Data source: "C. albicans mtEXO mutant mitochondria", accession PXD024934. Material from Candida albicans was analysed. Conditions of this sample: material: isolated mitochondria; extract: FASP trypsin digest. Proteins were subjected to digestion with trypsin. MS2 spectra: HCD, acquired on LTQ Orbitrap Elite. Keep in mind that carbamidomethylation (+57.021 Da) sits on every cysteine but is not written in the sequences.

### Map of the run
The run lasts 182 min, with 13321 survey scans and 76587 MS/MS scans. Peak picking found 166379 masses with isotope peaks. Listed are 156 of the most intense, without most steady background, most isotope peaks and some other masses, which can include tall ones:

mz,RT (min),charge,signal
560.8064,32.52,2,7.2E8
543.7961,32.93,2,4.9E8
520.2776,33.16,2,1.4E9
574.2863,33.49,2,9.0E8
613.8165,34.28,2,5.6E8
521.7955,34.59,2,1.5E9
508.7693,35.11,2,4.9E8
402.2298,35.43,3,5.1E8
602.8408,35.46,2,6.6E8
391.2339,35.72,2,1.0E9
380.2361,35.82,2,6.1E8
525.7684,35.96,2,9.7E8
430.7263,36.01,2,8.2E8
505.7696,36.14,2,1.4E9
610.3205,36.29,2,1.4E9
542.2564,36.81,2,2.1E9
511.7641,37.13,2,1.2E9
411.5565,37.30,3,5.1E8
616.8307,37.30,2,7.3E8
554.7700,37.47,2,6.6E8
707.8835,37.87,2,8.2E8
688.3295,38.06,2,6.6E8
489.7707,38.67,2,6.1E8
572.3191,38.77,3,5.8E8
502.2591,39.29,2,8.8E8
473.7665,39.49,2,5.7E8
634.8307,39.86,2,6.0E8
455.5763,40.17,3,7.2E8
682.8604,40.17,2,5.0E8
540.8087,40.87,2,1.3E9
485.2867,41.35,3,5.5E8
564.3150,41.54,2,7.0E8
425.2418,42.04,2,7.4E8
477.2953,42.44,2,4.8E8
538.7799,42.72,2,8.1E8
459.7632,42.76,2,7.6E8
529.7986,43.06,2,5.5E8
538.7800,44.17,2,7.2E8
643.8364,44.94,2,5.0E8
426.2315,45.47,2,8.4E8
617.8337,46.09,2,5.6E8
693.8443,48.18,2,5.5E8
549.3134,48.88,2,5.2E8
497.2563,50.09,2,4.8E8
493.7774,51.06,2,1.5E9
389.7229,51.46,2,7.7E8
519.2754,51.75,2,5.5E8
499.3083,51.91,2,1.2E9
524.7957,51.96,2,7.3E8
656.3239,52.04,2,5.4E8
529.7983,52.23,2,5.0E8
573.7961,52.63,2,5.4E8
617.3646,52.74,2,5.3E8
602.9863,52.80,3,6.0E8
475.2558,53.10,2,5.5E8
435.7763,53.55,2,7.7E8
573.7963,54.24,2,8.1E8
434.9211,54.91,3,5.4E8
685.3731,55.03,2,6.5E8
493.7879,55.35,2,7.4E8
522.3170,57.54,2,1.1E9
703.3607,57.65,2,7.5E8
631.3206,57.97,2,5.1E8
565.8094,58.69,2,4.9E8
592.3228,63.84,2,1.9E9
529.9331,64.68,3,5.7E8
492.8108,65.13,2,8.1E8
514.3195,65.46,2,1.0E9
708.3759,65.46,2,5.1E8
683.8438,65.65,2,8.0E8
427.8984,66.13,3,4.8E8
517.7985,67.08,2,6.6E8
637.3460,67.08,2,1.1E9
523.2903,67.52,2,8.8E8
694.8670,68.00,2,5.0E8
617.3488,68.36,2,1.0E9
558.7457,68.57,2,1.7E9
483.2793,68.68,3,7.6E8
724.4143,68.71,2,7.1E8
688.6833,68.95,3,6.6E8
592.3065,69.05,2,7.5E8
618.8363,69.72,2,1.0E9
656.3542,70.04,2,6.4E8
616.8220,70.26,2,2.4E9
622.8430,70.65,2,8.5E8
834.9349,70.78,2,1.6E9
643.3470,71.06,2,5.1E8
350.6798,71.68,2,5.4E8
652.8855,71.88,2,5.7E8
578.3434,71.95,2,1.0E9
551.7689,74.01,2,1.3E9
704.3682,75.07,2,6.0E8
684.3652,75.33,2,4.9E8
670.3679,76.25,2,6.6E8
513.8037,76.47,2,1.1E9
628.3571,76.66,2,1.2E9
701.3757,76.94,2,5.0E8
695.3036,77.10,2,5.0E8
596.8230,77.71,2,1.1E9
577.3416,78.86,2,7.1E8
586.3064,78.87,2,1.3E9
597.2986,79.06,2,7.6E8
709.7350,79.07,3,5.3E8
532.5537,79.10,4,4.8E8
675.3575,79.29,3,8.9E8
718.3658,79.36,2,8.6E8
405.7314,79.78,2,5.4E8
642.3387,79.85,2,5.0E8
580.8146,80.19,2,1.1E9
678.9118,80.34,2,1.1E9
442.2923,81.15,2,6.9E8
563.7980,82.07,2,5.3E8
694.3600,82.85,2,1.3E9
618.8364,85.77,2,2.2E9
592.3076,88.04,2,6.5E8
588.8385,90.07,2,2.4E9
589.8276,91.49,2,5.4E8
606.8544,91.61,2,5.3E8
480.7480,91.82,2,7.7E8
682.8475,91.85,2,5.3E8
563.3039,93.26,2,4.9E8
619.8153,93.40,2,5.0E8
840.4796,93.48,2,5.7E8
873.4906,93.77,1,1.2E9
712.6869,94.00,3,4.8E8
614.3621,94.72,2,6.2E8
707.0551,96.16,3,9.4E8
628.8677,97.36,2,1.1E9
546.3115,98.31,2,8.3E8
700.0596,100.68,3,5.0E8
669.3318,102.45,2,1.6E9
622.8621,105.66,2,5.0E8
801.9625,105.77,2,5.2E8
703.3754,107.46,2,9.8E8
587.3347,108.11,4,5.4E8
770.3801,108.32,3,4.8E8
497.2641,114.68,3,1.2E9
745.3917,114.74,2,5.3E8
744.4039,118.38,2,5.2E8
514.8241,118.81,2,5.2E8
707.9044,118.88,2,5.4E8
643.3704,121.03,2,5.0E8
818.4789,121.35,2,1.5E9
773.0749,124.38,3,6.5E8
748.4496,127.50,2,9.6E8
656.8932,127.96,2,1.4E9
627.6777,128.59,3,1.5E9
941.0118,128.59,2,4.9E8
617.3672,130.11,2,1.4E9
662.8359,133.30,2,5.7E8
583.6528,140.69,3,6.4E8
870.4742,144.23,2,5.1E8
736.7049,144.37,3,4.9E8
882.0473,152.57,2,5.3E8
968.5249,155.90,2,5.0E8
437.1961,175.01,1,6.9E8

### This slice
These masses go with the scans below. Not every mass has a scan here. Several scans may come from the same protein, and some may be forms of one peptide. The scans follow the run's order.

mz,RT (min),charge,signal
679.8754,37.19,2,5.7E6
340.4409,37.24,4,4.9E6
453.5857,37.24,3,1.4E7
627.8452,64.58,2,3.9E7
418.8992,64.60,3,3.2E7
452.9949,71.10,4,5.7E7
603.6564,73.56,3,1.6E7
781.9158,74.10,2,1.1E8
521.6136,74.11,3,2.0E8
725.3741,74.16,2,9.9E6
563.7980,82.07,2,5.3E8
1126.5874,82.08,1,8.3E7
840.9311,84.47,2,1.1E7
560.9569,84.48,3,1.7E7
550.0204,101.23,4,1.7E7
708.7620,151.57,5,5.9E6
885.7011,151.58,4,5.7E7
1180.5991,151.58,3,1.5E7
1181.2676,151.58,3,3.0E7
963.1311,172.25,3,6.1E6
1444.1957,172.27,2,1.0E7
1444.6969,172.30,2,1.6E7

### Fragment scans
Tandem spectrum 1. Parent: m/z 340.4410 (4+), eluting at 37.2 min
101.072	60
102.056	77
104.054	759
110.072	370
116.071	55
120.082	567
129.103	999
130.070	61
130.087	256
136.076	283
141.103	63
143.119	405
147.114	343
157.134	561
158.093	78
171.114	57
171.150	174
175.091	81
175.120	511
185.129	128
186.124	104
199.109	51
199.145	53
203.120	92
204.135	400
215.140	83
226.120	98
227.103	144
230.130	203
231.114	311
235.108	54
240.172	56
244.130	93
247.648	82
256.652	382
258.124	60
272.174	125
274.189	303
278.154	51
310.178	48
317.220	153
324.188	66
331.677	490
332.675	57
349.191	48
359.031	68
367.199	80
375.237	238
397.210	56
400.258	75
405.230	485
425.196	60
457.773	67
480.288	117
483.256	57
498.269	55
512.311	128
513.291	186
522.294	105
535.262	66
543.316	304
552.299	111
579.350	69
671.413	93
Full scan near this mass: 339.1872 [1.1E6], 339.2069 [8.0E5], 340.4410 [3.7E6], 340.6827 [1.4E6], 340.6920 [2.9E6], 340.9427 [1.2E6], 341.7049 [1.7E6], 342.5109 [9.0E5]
ID: MALEDKKPEIGK
Confidence: 99%
Competing matches: n/a
Source protein: Elongation factor Tu (TUF1, Q5ABC3)
Interpreted peaks:
147.11,y1 +K
204.14,y2 +G
317.22,y3 +I
543.32,y5 +PE
671.41,y6 +K
400.26,y7++ +K
457.77,y8++ +D
522.29,y9++ +E
129.10,y1-H2O
130.09,y1-NH3
186.12,y2-H2O
513.29,y9-H2O++
175.09,a2
397.21,internal-PEIG
102.06,imm(E)
104.05,imm(M)

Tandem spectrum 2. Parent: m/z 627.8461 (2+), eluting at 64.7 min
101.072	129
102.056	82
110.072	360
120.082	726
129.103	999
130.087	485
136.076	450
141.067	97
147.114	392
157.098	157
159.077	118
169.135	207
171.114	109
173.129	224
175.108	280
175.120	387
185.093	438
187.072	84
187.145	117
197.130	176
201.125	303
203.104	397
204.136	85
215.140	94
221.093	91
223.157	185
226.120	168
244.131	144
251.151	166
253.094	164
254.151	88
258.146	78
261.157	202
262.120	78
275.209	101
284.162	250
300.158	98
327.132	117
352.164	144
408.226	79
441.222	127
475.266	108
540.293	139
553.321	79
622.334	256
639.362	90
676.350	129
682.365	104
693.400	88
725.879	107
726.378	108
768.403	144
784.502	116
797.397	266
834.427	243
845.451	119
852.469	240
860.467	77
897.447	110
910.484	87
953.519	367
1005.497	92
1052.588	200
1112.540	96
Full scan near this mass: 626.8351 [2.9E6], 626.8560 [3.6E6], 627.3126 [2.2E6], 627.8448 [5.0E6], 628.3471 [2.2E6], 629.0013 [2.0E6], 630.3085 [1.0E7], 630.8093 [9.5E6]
ID: TTVTGIEMFKK
Confidence: 99%
Competing matches: n/a
Source protein: Elongation factor Tu (TUF1, Q5ABC3)
Interpreted peaks:
147.11,y1 +K
275.21,y2 +K
553.32,y4 +MF
682.37,y5 +E
852.47,y7 +GI
953.52,y8 +T
1052.59,y9 +V
203.10,b2 +TT
129.10,y1-H2O
130.09,y1-NH3
185.09,b2-H2O
284.16,b3-H2O
175.11,a2
258.15,internal-VTG
300.16,internal-GIE
102.06,imm(E)
120.08,imm(F)

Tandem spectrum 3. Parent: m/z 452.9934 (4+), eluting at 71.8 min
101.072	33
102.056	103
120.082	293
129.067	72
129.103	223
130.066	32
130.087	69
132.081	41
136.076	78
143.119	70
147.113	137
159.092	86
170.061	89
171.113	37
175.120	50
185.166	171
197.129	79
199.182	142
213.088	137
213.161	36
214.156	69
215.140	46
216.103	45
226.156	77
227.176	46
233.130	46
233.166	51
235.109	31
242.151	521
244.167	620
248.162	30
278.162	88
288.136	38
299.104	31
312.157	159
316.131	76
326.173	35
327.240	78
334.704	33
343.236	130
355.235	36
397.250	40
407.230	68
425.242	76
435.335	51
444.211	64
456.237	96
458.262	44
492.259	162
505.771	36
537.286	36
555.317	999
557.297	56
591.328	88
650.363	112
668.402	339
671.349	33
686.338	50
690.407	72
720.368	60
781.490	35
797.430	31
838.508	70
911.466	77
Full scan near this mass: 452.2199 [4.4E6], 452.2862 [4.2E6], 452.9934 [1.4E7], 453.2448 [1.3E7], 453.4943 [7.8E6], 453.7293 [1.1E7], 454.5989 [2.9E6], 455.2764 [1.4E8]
ID: KGEEIEIVGGFDKPYK
Confidence: 90%
Competing matches: KGEEIEIVGGFDKYPK (10%)
The peaks leave doubt about the order of one residue pair.
Source protein: Elongation factor Tu (TUF1, Q5ABC3)
Interpreted peaks under the best match:
147.11,y1 +K
407.23,y3 +PY
797.43,y6 +FDK
911.47,y8 +GG
456.24,y8++
505.77,y9++ +V
444.21,b4
557.30,b5 +I
686.34,b6 +E
129.10,y1-H2O
130.09,y1-NH3
102.06,imm(E)
120.08,imm(F)
136.08,imm(Y)

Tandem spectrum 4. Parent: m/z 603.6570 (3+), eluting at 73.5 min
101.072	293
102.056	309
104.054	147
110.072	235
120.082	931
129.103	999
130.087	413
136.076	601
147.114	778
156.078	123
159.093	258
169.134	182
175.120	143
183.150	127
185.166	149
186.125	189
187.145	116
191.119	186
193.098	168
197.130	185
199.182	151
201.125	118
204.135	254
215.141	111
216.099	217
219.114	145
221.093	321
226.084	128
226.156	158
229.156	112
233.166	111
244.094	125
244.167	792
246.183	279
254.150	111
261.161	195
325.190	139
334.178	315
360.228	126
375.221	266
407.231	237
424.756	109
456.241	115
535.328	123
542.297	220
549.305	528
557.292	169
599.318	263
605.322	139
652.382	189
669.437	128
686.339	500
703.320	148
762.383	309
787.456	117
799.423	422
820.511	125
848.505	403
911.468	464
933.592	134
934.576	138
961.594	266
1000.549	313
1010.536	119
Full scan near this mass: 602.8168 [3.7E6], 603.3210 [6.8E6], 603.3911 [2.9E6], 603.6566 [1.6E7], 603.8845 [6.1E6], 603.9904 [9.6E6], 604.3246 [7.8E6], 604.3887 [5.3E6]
Same neutral mass as scan 3, in a different charge state, but 2 min later. Recurring here: that scan's b5, b6, y1, y3, y8 and y8++.
ID: KGEEIEIVGGFDKPYK
Confidence: 95%
Competing matches: n/a
Source protein: Elongation factor Tu (TUF1, Q5ABC3)
Interpreted peaks:
147.11,y1 +K
407.23,y3 +PY
535.33,y4 +K
911.47,y8
456.24,y8++
1010.54,y9 +V
186.13,b2 +KG
557.29,b5 +EEI
686.34,b6 +E
799.42,b7 +I
129.10,y1-H2O
130.09,y1-NH3
102.06,imm(E)
120.08,imm(F)
136.08,imm(Y)

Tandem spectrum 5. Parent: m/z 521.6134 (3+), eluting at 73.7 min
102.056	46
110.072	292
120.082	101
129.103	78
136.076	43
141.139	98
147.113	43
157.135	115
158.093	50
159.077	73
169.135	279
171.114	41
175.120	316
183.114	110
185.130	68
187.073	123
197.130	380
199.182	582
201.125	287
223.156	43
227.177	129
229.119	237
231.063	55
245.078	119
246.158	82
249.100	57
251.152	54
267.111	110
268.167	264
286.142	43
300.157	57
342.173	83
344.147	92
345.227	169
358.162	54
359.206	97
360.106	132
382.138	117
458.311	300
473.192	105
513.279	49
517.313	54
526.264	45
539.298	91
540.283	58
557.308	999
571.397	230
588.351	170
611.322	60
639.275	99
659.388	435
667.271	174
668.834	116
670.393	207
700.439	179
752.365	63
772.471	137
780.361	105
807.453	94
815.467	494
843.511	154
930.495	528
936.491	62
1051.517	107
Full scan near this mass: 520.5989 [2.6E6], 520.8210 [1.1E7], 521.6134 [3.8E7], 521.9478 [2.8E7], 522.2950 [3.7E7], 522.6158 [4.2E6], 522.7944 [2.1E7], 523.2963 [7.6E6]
ID: LLDAVDEHIPTPSR
Confidence: 99%
Competing matches: n/a
Source protein: Elongation factor Tu (TUF1, Q5ABC3)
Interpreted peaks:
175.12,y1 +R
359.21,y3 +PS
557.31,y5 +PT
670.39,y6 +I
807.45,y7 +H
936.49,y8 +E
1051.52,y9 +D
526.26,y9++
611.32,y11++ +AV
668.83,y12++ +D
227.18,b2 +LL
158.09,y1-NH3
539.30,y5-H2O
540.28,y5-NH3
199.18,a2
286.14,internal-DAV
300.16,internal-LDA
382.14,internal-DEH
102.06,imm(E)
110.07,imm(H)
Further peaks fit a co-eluting peptide: IDDELLVAR [z=2] - b2 229.12, y2 246.16, b3 344.15, y3 345.23, y4 458.31, b4 473.19, y5 571.40, y6 700.44, y7 815.47, y8 930.50

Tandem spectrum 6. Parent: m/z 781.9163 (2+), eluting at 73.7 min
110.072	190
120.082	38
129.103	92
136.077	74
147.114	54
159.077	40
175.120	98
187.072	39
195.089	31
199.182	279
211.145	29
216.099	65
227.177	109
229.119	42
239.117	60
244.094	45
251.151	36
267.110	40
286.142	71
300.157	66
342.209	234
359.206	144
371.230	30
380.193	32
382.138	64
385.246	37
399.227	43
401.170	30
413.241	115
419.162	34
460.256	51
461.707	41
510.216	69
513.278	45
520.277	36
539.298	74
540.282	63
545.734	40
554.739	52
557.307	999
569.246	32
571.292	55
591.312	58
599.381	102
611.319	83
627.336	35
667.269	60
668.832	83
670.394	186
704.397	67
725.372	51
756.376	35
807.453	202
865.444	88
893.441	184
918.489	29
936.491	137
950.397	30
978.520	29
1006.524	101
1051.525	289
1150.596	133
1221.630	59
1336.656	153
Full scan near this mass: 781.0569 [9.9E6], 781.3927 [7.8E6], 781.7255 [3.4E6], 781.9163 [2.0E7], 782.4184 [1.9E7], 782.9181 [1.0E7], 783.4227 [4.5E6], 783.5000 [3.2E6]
The same neutral mass as scan 5, in a different charge state and at about the same time. Shared peaks include that scan's y3, y5, y6, y7, y8, y9, y11++ and y12++.
ID: LLDAVDEHIPTPSR
Confidence: 99%
Competing matches: n/a
Source protein: Elongation factor Tu (TUF1, Q5ABC3)
Interpreted peaks:
175.12,y1 +R
359.21,y3 +PS
460.26,y4 +T
557.31,y5 +P
670.39,y6 +I
807.45,y7 +H
936.49,y8 +E
1051.53,y9 +D
1150.60,y10 +V
1221.63,y11 +A
611.32,y11++
1336.66,y12 +D
668.83,y12++
725.37,y13++ +L
227.18,b2 +LL
413.24,b4 +DA
627.34,b6 +VD
756.38,b7 +E
893.44,b8 +H
1006.52,b9 +I
539.30,y5-H2O
540.28,y5-NH3
918.49,y8-H2O
199.18,a2
385.25,a4
865.44,a8
159.08,internal-DA-CO
187.07,internal-DA
211.15,internal-IP
229.12,internal-LD
239.12,internal-EH-CO
251.15,internal-HI
267.11,internal-EH
286.14,internal-DAV
300.16,internal-LDA
380.19,internal-EHI
382.14,internal-DEH
399.23,internal-LDAV
401.17,internal-DAVD
110.07,imm(H)

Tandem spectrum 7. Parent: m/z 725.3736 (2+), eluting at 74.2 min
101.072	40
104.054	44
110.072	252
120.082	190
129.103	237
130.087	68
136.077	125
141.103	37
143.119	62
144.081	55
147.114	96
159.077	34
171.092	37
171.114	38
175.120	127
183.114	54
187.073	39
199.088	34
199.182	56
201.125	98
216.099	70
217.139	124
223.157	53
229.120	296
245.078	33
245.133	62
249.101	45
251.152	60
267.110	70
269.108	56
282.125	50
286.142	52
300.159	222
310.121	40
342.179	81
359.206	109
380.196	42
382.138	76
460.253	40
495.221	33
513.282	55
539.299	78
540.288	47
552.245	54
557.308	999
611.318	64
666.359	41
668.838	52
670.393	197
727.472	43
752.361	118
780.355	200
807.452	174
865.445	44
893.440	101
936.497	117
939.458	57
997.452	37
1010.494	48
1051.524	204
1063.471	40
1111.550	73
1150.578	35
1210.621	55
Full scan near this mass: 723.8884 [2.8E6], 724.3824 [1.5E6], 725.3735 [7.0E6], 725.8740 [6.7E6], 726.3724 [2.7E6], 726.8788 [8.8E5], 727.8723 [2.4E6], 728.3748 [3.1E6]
Compared with scan 6, the neutral mass is about 113.09 Da lighter. The peaks in common include scan 6's y4, y5, y6, y7, y8, y9, y11++ and y12++. Shifted by that mass: scan 6's b4 to 300.16 (b3 here), b8 to 780.36 (b7 here), b9 to 893.44 (b8 here).
ID: LDAVDEHIPTPSR
Confidence: 99%
Competing matches: n/a
Source protein: Elongation factor Tu (TUF1, Q5ABC3)
Interpreted peaks:
175.12,y1 +R
359.21,y3 +PS
460.25,y4 +T
557.31,y5 +P
670.39,y6 +I
807.45,y7 +H
936.50,y8 +E
1051.52,y9 +D
611.32,y11++ +AV
668.84,y12++ +D
229.12,b2 +LD
300.16,b3 +A
780.36,b7
893.44,b8 +I
342.18,y3-NH3
539.30,y5-H2O
201.13,a2
752.36,a7
865.45,a8
143.12,internal-AV-CO
159.08,internal-DA-CO
171.11,internal-AV
187.07,internal-DA
223.16,internal-HI-CO
245.08,internal-DE
249.10,internal-EH-H2O
251.15,internal-HI
267.11,internal-EH
286.14,internal-DAV
380.20,internal-EHI
382.14,internal-DEH
495.22,internal-DEHI
110.07,imm(H)

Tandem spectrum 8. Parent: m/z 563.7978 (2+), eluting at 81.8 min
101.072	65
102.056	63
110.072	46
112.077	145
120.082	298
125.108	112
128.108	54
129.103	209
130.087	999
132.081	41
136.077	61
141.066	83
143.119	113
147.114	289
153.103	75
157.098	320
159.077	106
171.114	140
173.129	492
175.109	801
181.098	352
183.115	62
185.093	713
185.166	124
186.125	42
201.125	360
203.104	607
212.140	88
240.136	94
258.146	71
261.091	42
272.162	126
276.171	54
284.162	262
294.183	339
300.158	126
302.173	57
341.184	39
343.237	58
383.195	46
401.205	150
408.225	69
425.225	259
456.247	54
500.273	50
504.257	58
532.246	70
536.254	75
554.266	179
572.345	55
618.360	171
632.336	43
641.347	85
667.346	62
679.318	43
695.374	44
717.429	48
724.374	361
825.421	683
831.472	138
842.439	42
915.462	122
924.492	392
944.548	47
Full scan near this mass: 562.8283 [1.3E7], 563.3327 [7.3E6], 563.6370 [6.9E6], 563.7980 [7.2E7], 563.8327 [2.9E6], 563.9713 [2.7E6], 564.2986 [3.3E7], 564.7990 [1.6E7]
Relative to scan 2, the neutral mass is about 128.10 Da lighter. The peaks in common include that scan's b2 and y1. Moved by the same mass: that scan's y4 to 425.23 (y3 here), y5 to 554.27 (y4 here), y7 to 724.37 (y6 here), y8 to 825.42 (y7 here), y9 to 924.49 (y8 here).
ID: TTVTGIEMFK
Confidence: 99%
Competing matches: n/a
Source protein: Elongation factor Tu (TUF1, Q5ABC3)
Interpreted peaks:
147.11,y1 +K
294.18,y2 +F
425.23,y3 +M
554.27,y4 +E
667.35,y5 +I
724.37,y6 +G
825.42,y7 +T
924.49,y8 +V
203.10,b2 +TT
302.17,b3 +V
129.10,y1-H2O
130.09,y1-NH3
276.17,y2-H2O
536.25,y4-H2O
185.09,b2-H2O
284.16,b3-H2O
175.11,a2
141.07,internal-TG-H2O
143.12,internal-GI-CO
159.08,internal-TG
171.11,internal-GI
173.13,internal-TV-CO
183.12,internal-TV-H2O
201.13,internal-TV
240.14,internal-VTG-H2O
258.15,internal-VTG
261.09,internal-EM
272.16,internal-TGI
300.16,internal-GIE
401.21,internal-TGIE
102.06,imm(E)
120.08,imm(F)

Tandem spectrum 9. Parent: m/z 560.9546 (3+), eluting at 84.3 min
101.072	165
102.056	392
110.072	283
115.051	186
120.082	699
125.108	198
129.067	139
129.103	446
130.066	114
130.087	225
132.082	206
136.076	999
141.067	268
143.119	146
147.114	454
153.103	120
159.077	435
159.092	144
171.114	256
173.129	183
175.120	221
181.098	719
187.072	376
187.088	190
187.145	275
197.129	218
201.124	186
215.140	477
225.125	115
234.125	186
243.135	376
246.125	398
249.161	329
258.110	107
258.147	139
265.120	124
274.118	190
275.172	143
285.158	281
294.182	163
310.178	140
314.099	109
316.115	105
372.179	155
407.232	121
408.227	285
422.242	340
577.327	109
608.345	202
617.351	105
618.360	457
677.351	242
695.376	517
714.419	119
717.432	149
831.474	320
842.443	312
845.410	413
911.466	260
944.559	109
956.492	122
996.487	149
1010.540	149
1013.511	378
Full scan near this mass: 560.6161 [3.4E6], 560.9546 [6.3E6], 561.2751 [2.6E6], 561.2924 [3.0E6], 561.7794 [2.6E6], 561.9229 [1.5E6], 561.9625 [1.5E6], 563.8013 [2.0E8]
Relative to scan 3, this peptide measures about 128.10 Da lighter. The peaks in common include scan 3's y1, y3 and y8. Moved by the same mass: scan 3's b4 to 316.12 (b3 here).
ID: GEEIEIVGGFDKPYK
Confidence: 99%
Competing matches: n/a
Source protein: Elongation factor Tu (TUF1, Q5ABC3)
Interpreted peaks:
147.11,y1 +K
310.18,y2 +Y
407.23,y3 +P
911.47,y8
1010.54,y9 +V
187.07,b2 +GE
316.12,b3 +E
129.10,y1-H2O
130.09,y1-NH3
159.08,a2
372.18,internal-EEI
102.06,imm(E)
120.08,imm(F)
136.08,imm(Y)

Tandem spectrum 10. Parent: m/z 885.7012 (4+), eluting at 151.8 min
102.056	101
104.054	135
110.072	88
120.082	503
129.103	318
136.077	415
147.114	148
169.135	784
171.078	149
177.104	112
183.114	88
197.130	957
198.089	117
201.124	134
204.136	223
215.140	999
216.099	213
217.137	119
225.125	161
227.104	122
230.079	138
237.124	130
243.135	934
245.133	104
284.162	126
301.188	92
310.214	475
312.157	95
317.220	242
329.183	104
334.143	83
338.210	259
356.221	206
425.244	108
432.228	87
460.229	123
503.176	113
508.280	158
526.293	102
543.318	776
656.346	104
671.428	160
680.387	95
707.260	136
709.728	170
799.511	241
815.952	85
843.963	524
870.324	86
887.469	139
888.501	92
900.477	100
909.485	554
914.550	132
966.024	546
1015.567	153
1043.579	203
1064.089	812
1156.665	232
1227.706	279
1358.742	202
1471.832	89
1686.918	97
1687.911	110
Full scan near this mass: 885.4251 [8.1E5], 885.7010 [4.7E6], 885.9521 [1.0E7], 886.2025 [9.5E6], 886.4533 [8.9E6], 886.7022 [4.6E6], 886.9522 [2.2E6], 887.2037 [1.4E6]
Against scan 1, this peptide measures about 2181.04 Da heavier. Recurring here: scan 1's y1, y2, y3 and y5.
ID: ELLSTYGFDGDNTPVIMGSALMALEDKKPEIGK
Confidence: 99%
Competing matches: n/a
Source protein: Elongation factor Tu (TUF1, Q5ABC3)
Interpreted peaks:
147.11,y1 +K
204.14,y2 +G
317.22,y3 +I
543.32,y5 +PE
799.51,y7 +KK
1043.58,y9 +ED
1156.67,y10 +L
1227.71,y11 +A
1358.74,y12 +M
1471.83,y13 +L
1686.92,y16 +GSA
843.96,y16++
909.49,y17++ +M
966.02,y18++ +I
1015.57,y19++ +V
1064.09,y20++ +P
709.73,y20+++
243.14,b2 +EL
356.22,b3 +L
129.10,y1-H2O
900.48,y17-H2O++
225.13,b2-H2O
338.21,b3-H2O
425.24,b4-H2O
526.29,b5-H2O
102.06,a1
215.14,a2
169.14,internal-PV-CO
183.11,internal-LS-H2O
197.13,internal-PV
198.09,internal-NT-H2O
201.12,internal-LS
216.10,internal-NT
217.14,internal-IM-CO
227.10,internal-PE
230.08,internal-DN
245.13,internal-IM
310.21,internal-PVI
329.18,internal-GSAL
104.05,imm(M)
120.08,imm(F)
136.08,imm(Y)
1687.91,y16 isotope

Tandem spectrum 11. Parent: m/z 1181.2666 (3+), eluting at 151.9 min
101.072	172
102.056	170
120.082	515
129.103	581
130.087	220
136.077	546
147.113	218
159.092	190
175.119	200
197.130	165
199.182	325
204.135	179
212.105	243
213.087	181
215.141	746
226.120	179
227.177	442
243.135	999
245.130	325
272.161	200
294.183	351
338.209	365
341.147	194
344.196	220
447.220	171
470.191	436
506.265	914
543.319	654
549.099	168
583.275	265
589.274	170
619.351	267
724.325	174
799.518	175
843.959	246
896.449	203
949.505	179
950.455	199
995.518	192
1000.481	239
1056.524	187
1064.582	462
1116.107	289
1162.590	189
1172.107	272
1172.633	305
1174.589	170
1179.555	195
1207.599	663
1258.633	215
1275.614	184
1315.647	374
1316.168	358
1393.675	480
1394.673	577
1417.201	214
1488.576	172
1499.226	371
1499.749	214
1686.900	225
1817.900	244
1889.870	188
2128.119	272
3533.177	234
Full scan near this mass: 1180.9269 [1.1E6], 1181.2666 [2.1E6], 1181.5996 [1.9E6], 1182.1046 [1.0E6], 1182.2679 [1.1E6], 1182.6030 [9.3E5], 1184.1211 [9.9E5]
ID: ELLSTYGFDGDN(deam)TPVIMGSALMALEDKKPEIGK picked at isotope +1
Confidence: 75%
Competing matches: ELLSTYGFDGDNTPVIMGSALMALEDKKPEIGK picked at isotope +2 (15%)
Either deamidation, or the instrument picked a heavier isotope.
Source protein: Elongation factor Tu (TUF1, Q5ABC3)
Interpreted peaks under the best match:
147.11,y1 +K
204.14,y2 +G
543.32,y5 +PEI
272.16,y5++
799.52,y7 +KK
1686.90,y16
843.96,y16++
1172.11,y22++
1315.65,y25++ +DGD
1499.23,y28++ +YGF
243.14,b2 +EL
1499.75,b28++
129.10,y1-H2O
130.09,y1-NH3
338.21,b3-H2O
102.06,a1
215.14,a2
120.08,imm(F)
136.08,imm(Y)

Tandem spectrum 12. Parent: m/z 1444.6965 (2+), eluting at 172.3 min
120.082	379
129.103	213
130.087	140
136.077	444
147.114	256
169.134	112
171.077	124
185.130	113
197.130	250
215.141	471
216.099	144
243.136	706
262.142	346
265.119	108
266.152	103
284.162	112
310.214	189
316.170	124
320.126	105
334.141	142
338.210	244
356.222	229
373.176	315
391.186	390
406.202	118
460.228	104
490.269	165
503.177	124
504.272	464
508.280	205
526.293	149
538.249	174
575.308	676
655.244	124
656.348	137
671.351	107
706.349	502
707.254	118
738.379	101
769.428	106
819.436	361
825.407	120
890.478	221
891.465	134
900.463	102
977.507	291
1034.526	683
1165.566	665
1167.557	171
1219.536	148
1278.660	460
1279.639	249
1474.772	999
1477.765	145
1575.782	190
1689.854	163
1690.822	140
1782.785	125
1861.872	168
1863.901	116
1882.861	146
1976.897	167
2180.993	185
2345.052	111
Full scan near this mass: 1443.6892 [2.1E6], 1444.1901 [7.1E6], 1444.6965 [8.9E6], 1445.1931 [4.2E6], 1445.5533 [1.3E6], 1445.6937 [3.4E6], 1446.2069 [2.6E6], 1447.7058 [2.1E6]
ID: ELLSTYGFDGDNTPVIMGSALMALEDK picked at isotope +1
Confidence: 95%
Competing matches: n/a
Source protein: Elongation factor Tu (TUF1, Q5ABC3)
Interpreted peaks:
147.11,y1 +K
262.14,y2 +D
391.19,y3 +E
504.27,y4 +L
575.31,y5 +A
706.35,y6 +M
819.44,y7 +L
890.48,y8 +A
977.51,y9 +S
1034.53,y10 +G
1165.57,y11 +M
1278.66,y12 +I
1474.77,y14 +PV
1689.85,y16 +NT
243.14,b2 +EL
356.22,b3 +L
129.10,y1-H2O
130.09,y1-NH3
373.18,y3-H2O
338.21,b3-H2O
526.29,b5-H2O
215.14,a2
169.13,internal-PV-CO
185.13,internal-AL
197.13,internal-PV
216.10,internal-NT
265.12,internal-TY
310.21,internal-PVI
316.17,internal-ALM
320.13,internal-GFD
120.08,imm(F)
136.08,imm(Y)

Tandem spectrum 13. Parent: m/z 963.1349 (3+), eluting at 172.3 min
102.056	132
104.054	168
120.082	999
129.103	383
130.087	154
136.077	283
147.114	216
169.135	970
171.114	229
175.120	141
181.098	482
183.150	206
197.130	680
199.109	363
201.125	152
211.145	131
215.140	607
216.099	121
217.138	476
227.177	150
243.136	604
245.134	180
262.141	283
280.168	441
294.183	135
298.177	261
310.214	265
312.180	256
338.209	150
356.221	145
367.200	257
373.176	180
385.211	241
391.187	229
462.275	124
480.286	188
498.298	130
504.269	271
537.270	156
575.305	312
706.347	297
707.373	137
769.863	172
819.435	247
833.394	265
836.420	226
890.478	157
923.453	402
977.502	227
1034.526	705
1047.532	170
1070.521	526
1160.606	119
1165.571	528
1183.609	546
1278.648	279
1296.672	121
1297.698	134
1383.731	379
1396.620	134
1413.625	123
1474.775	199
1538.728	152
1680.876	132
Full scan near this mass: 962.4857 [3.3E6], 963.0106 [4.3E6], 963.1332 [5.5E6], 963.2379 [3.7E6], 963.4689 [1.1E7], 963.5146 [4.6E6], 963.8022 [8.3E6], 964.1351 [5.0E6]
Against scan 10, this peptide measures about 652.39 Da lighter. Recurring here: that scan's b2, b3 and y1. Moved by the same mass: that scan's y9 to 391.19 (y3 here), y10 to 504.27 (y4 here), y11 to 575.31 (y5 here), y12 to 706.35 (y6 here), y13 to 819.44 (y7 here).
ID: ELLSTYGFDGDNTPVIMGSALMALEDK
Confidence: 99%
Competing matches: n/a
Source protein: Elongation factor Tu (TUF1, Q5ABC3)
Interpreted peaks:
147.11,y1 +K
262.14,y2 +D
391.19,y3 +E
504.27,y4 +L
575.31,y5 +A
706.35,y6 +M
819.44,y7 +L
890.48,y8 +A
977.50,y9 +S
1034.53,y10 +G
1165.57,y11 +M
1278.65,y12 +I
1474.78,y14 +PV
243.14,b2 +EL
356.22,b3 +L
707.37,b6 +STY
1413.63,b13
129.10,y1-H2O
130.09,y1-NH3
373.18,y3-H2O
836.42,y16-H2O++
338.21,b3-H2O
1396.62,b13-NH3
102.06,a1
215.14,a2
169.14,internal-PV-CO
171.11,internal-TP-CO
181.10,internal-TP-H2O
197.13,internal-PV
199.11,internal-TP
201.13,internal-LS
216.10,internal-NT
217.14,internal-IM-CO
227.18,internal-LL
245.13,internal-IM
280.17,internal-TPV-H2O
298.18,internal-TPV
310.21,internal-PVI
104.05,imm(M)
120.08,imm(F)
136.08,imm(Y)

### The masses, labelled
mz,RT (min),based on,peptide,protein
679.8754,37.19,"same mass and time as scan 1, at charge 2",MALEDKKPEIGK,TUF1
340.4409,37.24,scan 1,MALEDKKPEIGK,TUF1
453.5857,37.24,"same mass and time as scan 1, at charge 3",MALEDKKPEIGK,TUF1
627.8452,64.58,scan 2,TTVTGIEMFKK,TUF1
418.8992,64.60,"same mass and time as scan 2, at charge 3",TTVTGIEMFKK,TUF1
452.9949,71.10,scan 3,KGEEIEIVGGFDKPYK,TUF1
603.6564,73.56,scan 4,KGEEIEIVGGFDKPYK,TUF1
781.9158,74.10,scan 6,LLDAVDEHIPTPSR,TUF1
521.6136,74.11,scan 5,LLDAVDEHIPTPSR,TUF1
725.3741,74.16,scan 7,LDAVDEHIPTPSR,TUF1
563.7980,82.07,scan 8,TTVTGIEMFK,TUF1
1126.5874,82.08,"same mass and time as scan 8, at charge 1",TTVTGIEMFK,TUF1
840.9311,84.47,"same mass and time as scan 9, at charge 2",GEEIEIVGGFDKPYK,TUF1
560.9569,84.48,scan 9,GEEIEIVGGFDKPYK,TUF1
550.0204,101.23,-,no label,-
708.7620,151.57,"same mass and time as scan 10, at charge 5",ELLSTYGFDGDNTPVIMGSALMALEDKKPEIGK,TUF1
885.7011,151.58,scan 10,ELLSTYGFDGDNTPVIMGSALMALEDKKPEIGK,TUF1
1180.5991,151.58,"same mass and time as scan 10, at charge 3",ELLSTYGFDGDNTPVIMGSALMALEDKKPEIGK,TUF1
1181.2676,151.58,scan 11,ELLSTYGFDGDN(deam)TPVIMGSALMALEDKKPEIGK picked at isotope +1 (uncertain),TUF1
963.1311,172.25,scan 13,ELLSTYGFDGDNTPVIMGSALMALEDK,TUF1
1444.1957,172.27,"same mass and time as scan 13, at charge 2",ELLSTYGFDGDNTPVIMGSALMALEDK,TUF1
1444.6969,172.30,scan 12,ELLSTYGFDGDNTPVIMGSALMALEDK picked at isotope +1,TUF1

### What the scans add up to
- Scans 1, 2, 3, 4, 5, 6, 7, 8, 9, 10, 11, 12 and 13: 9 peptides of Elongation factor Tu (TUF1, Q5ABC3). These scans cover residues 180-212, 218-231 and 265-291 of its 426 residues.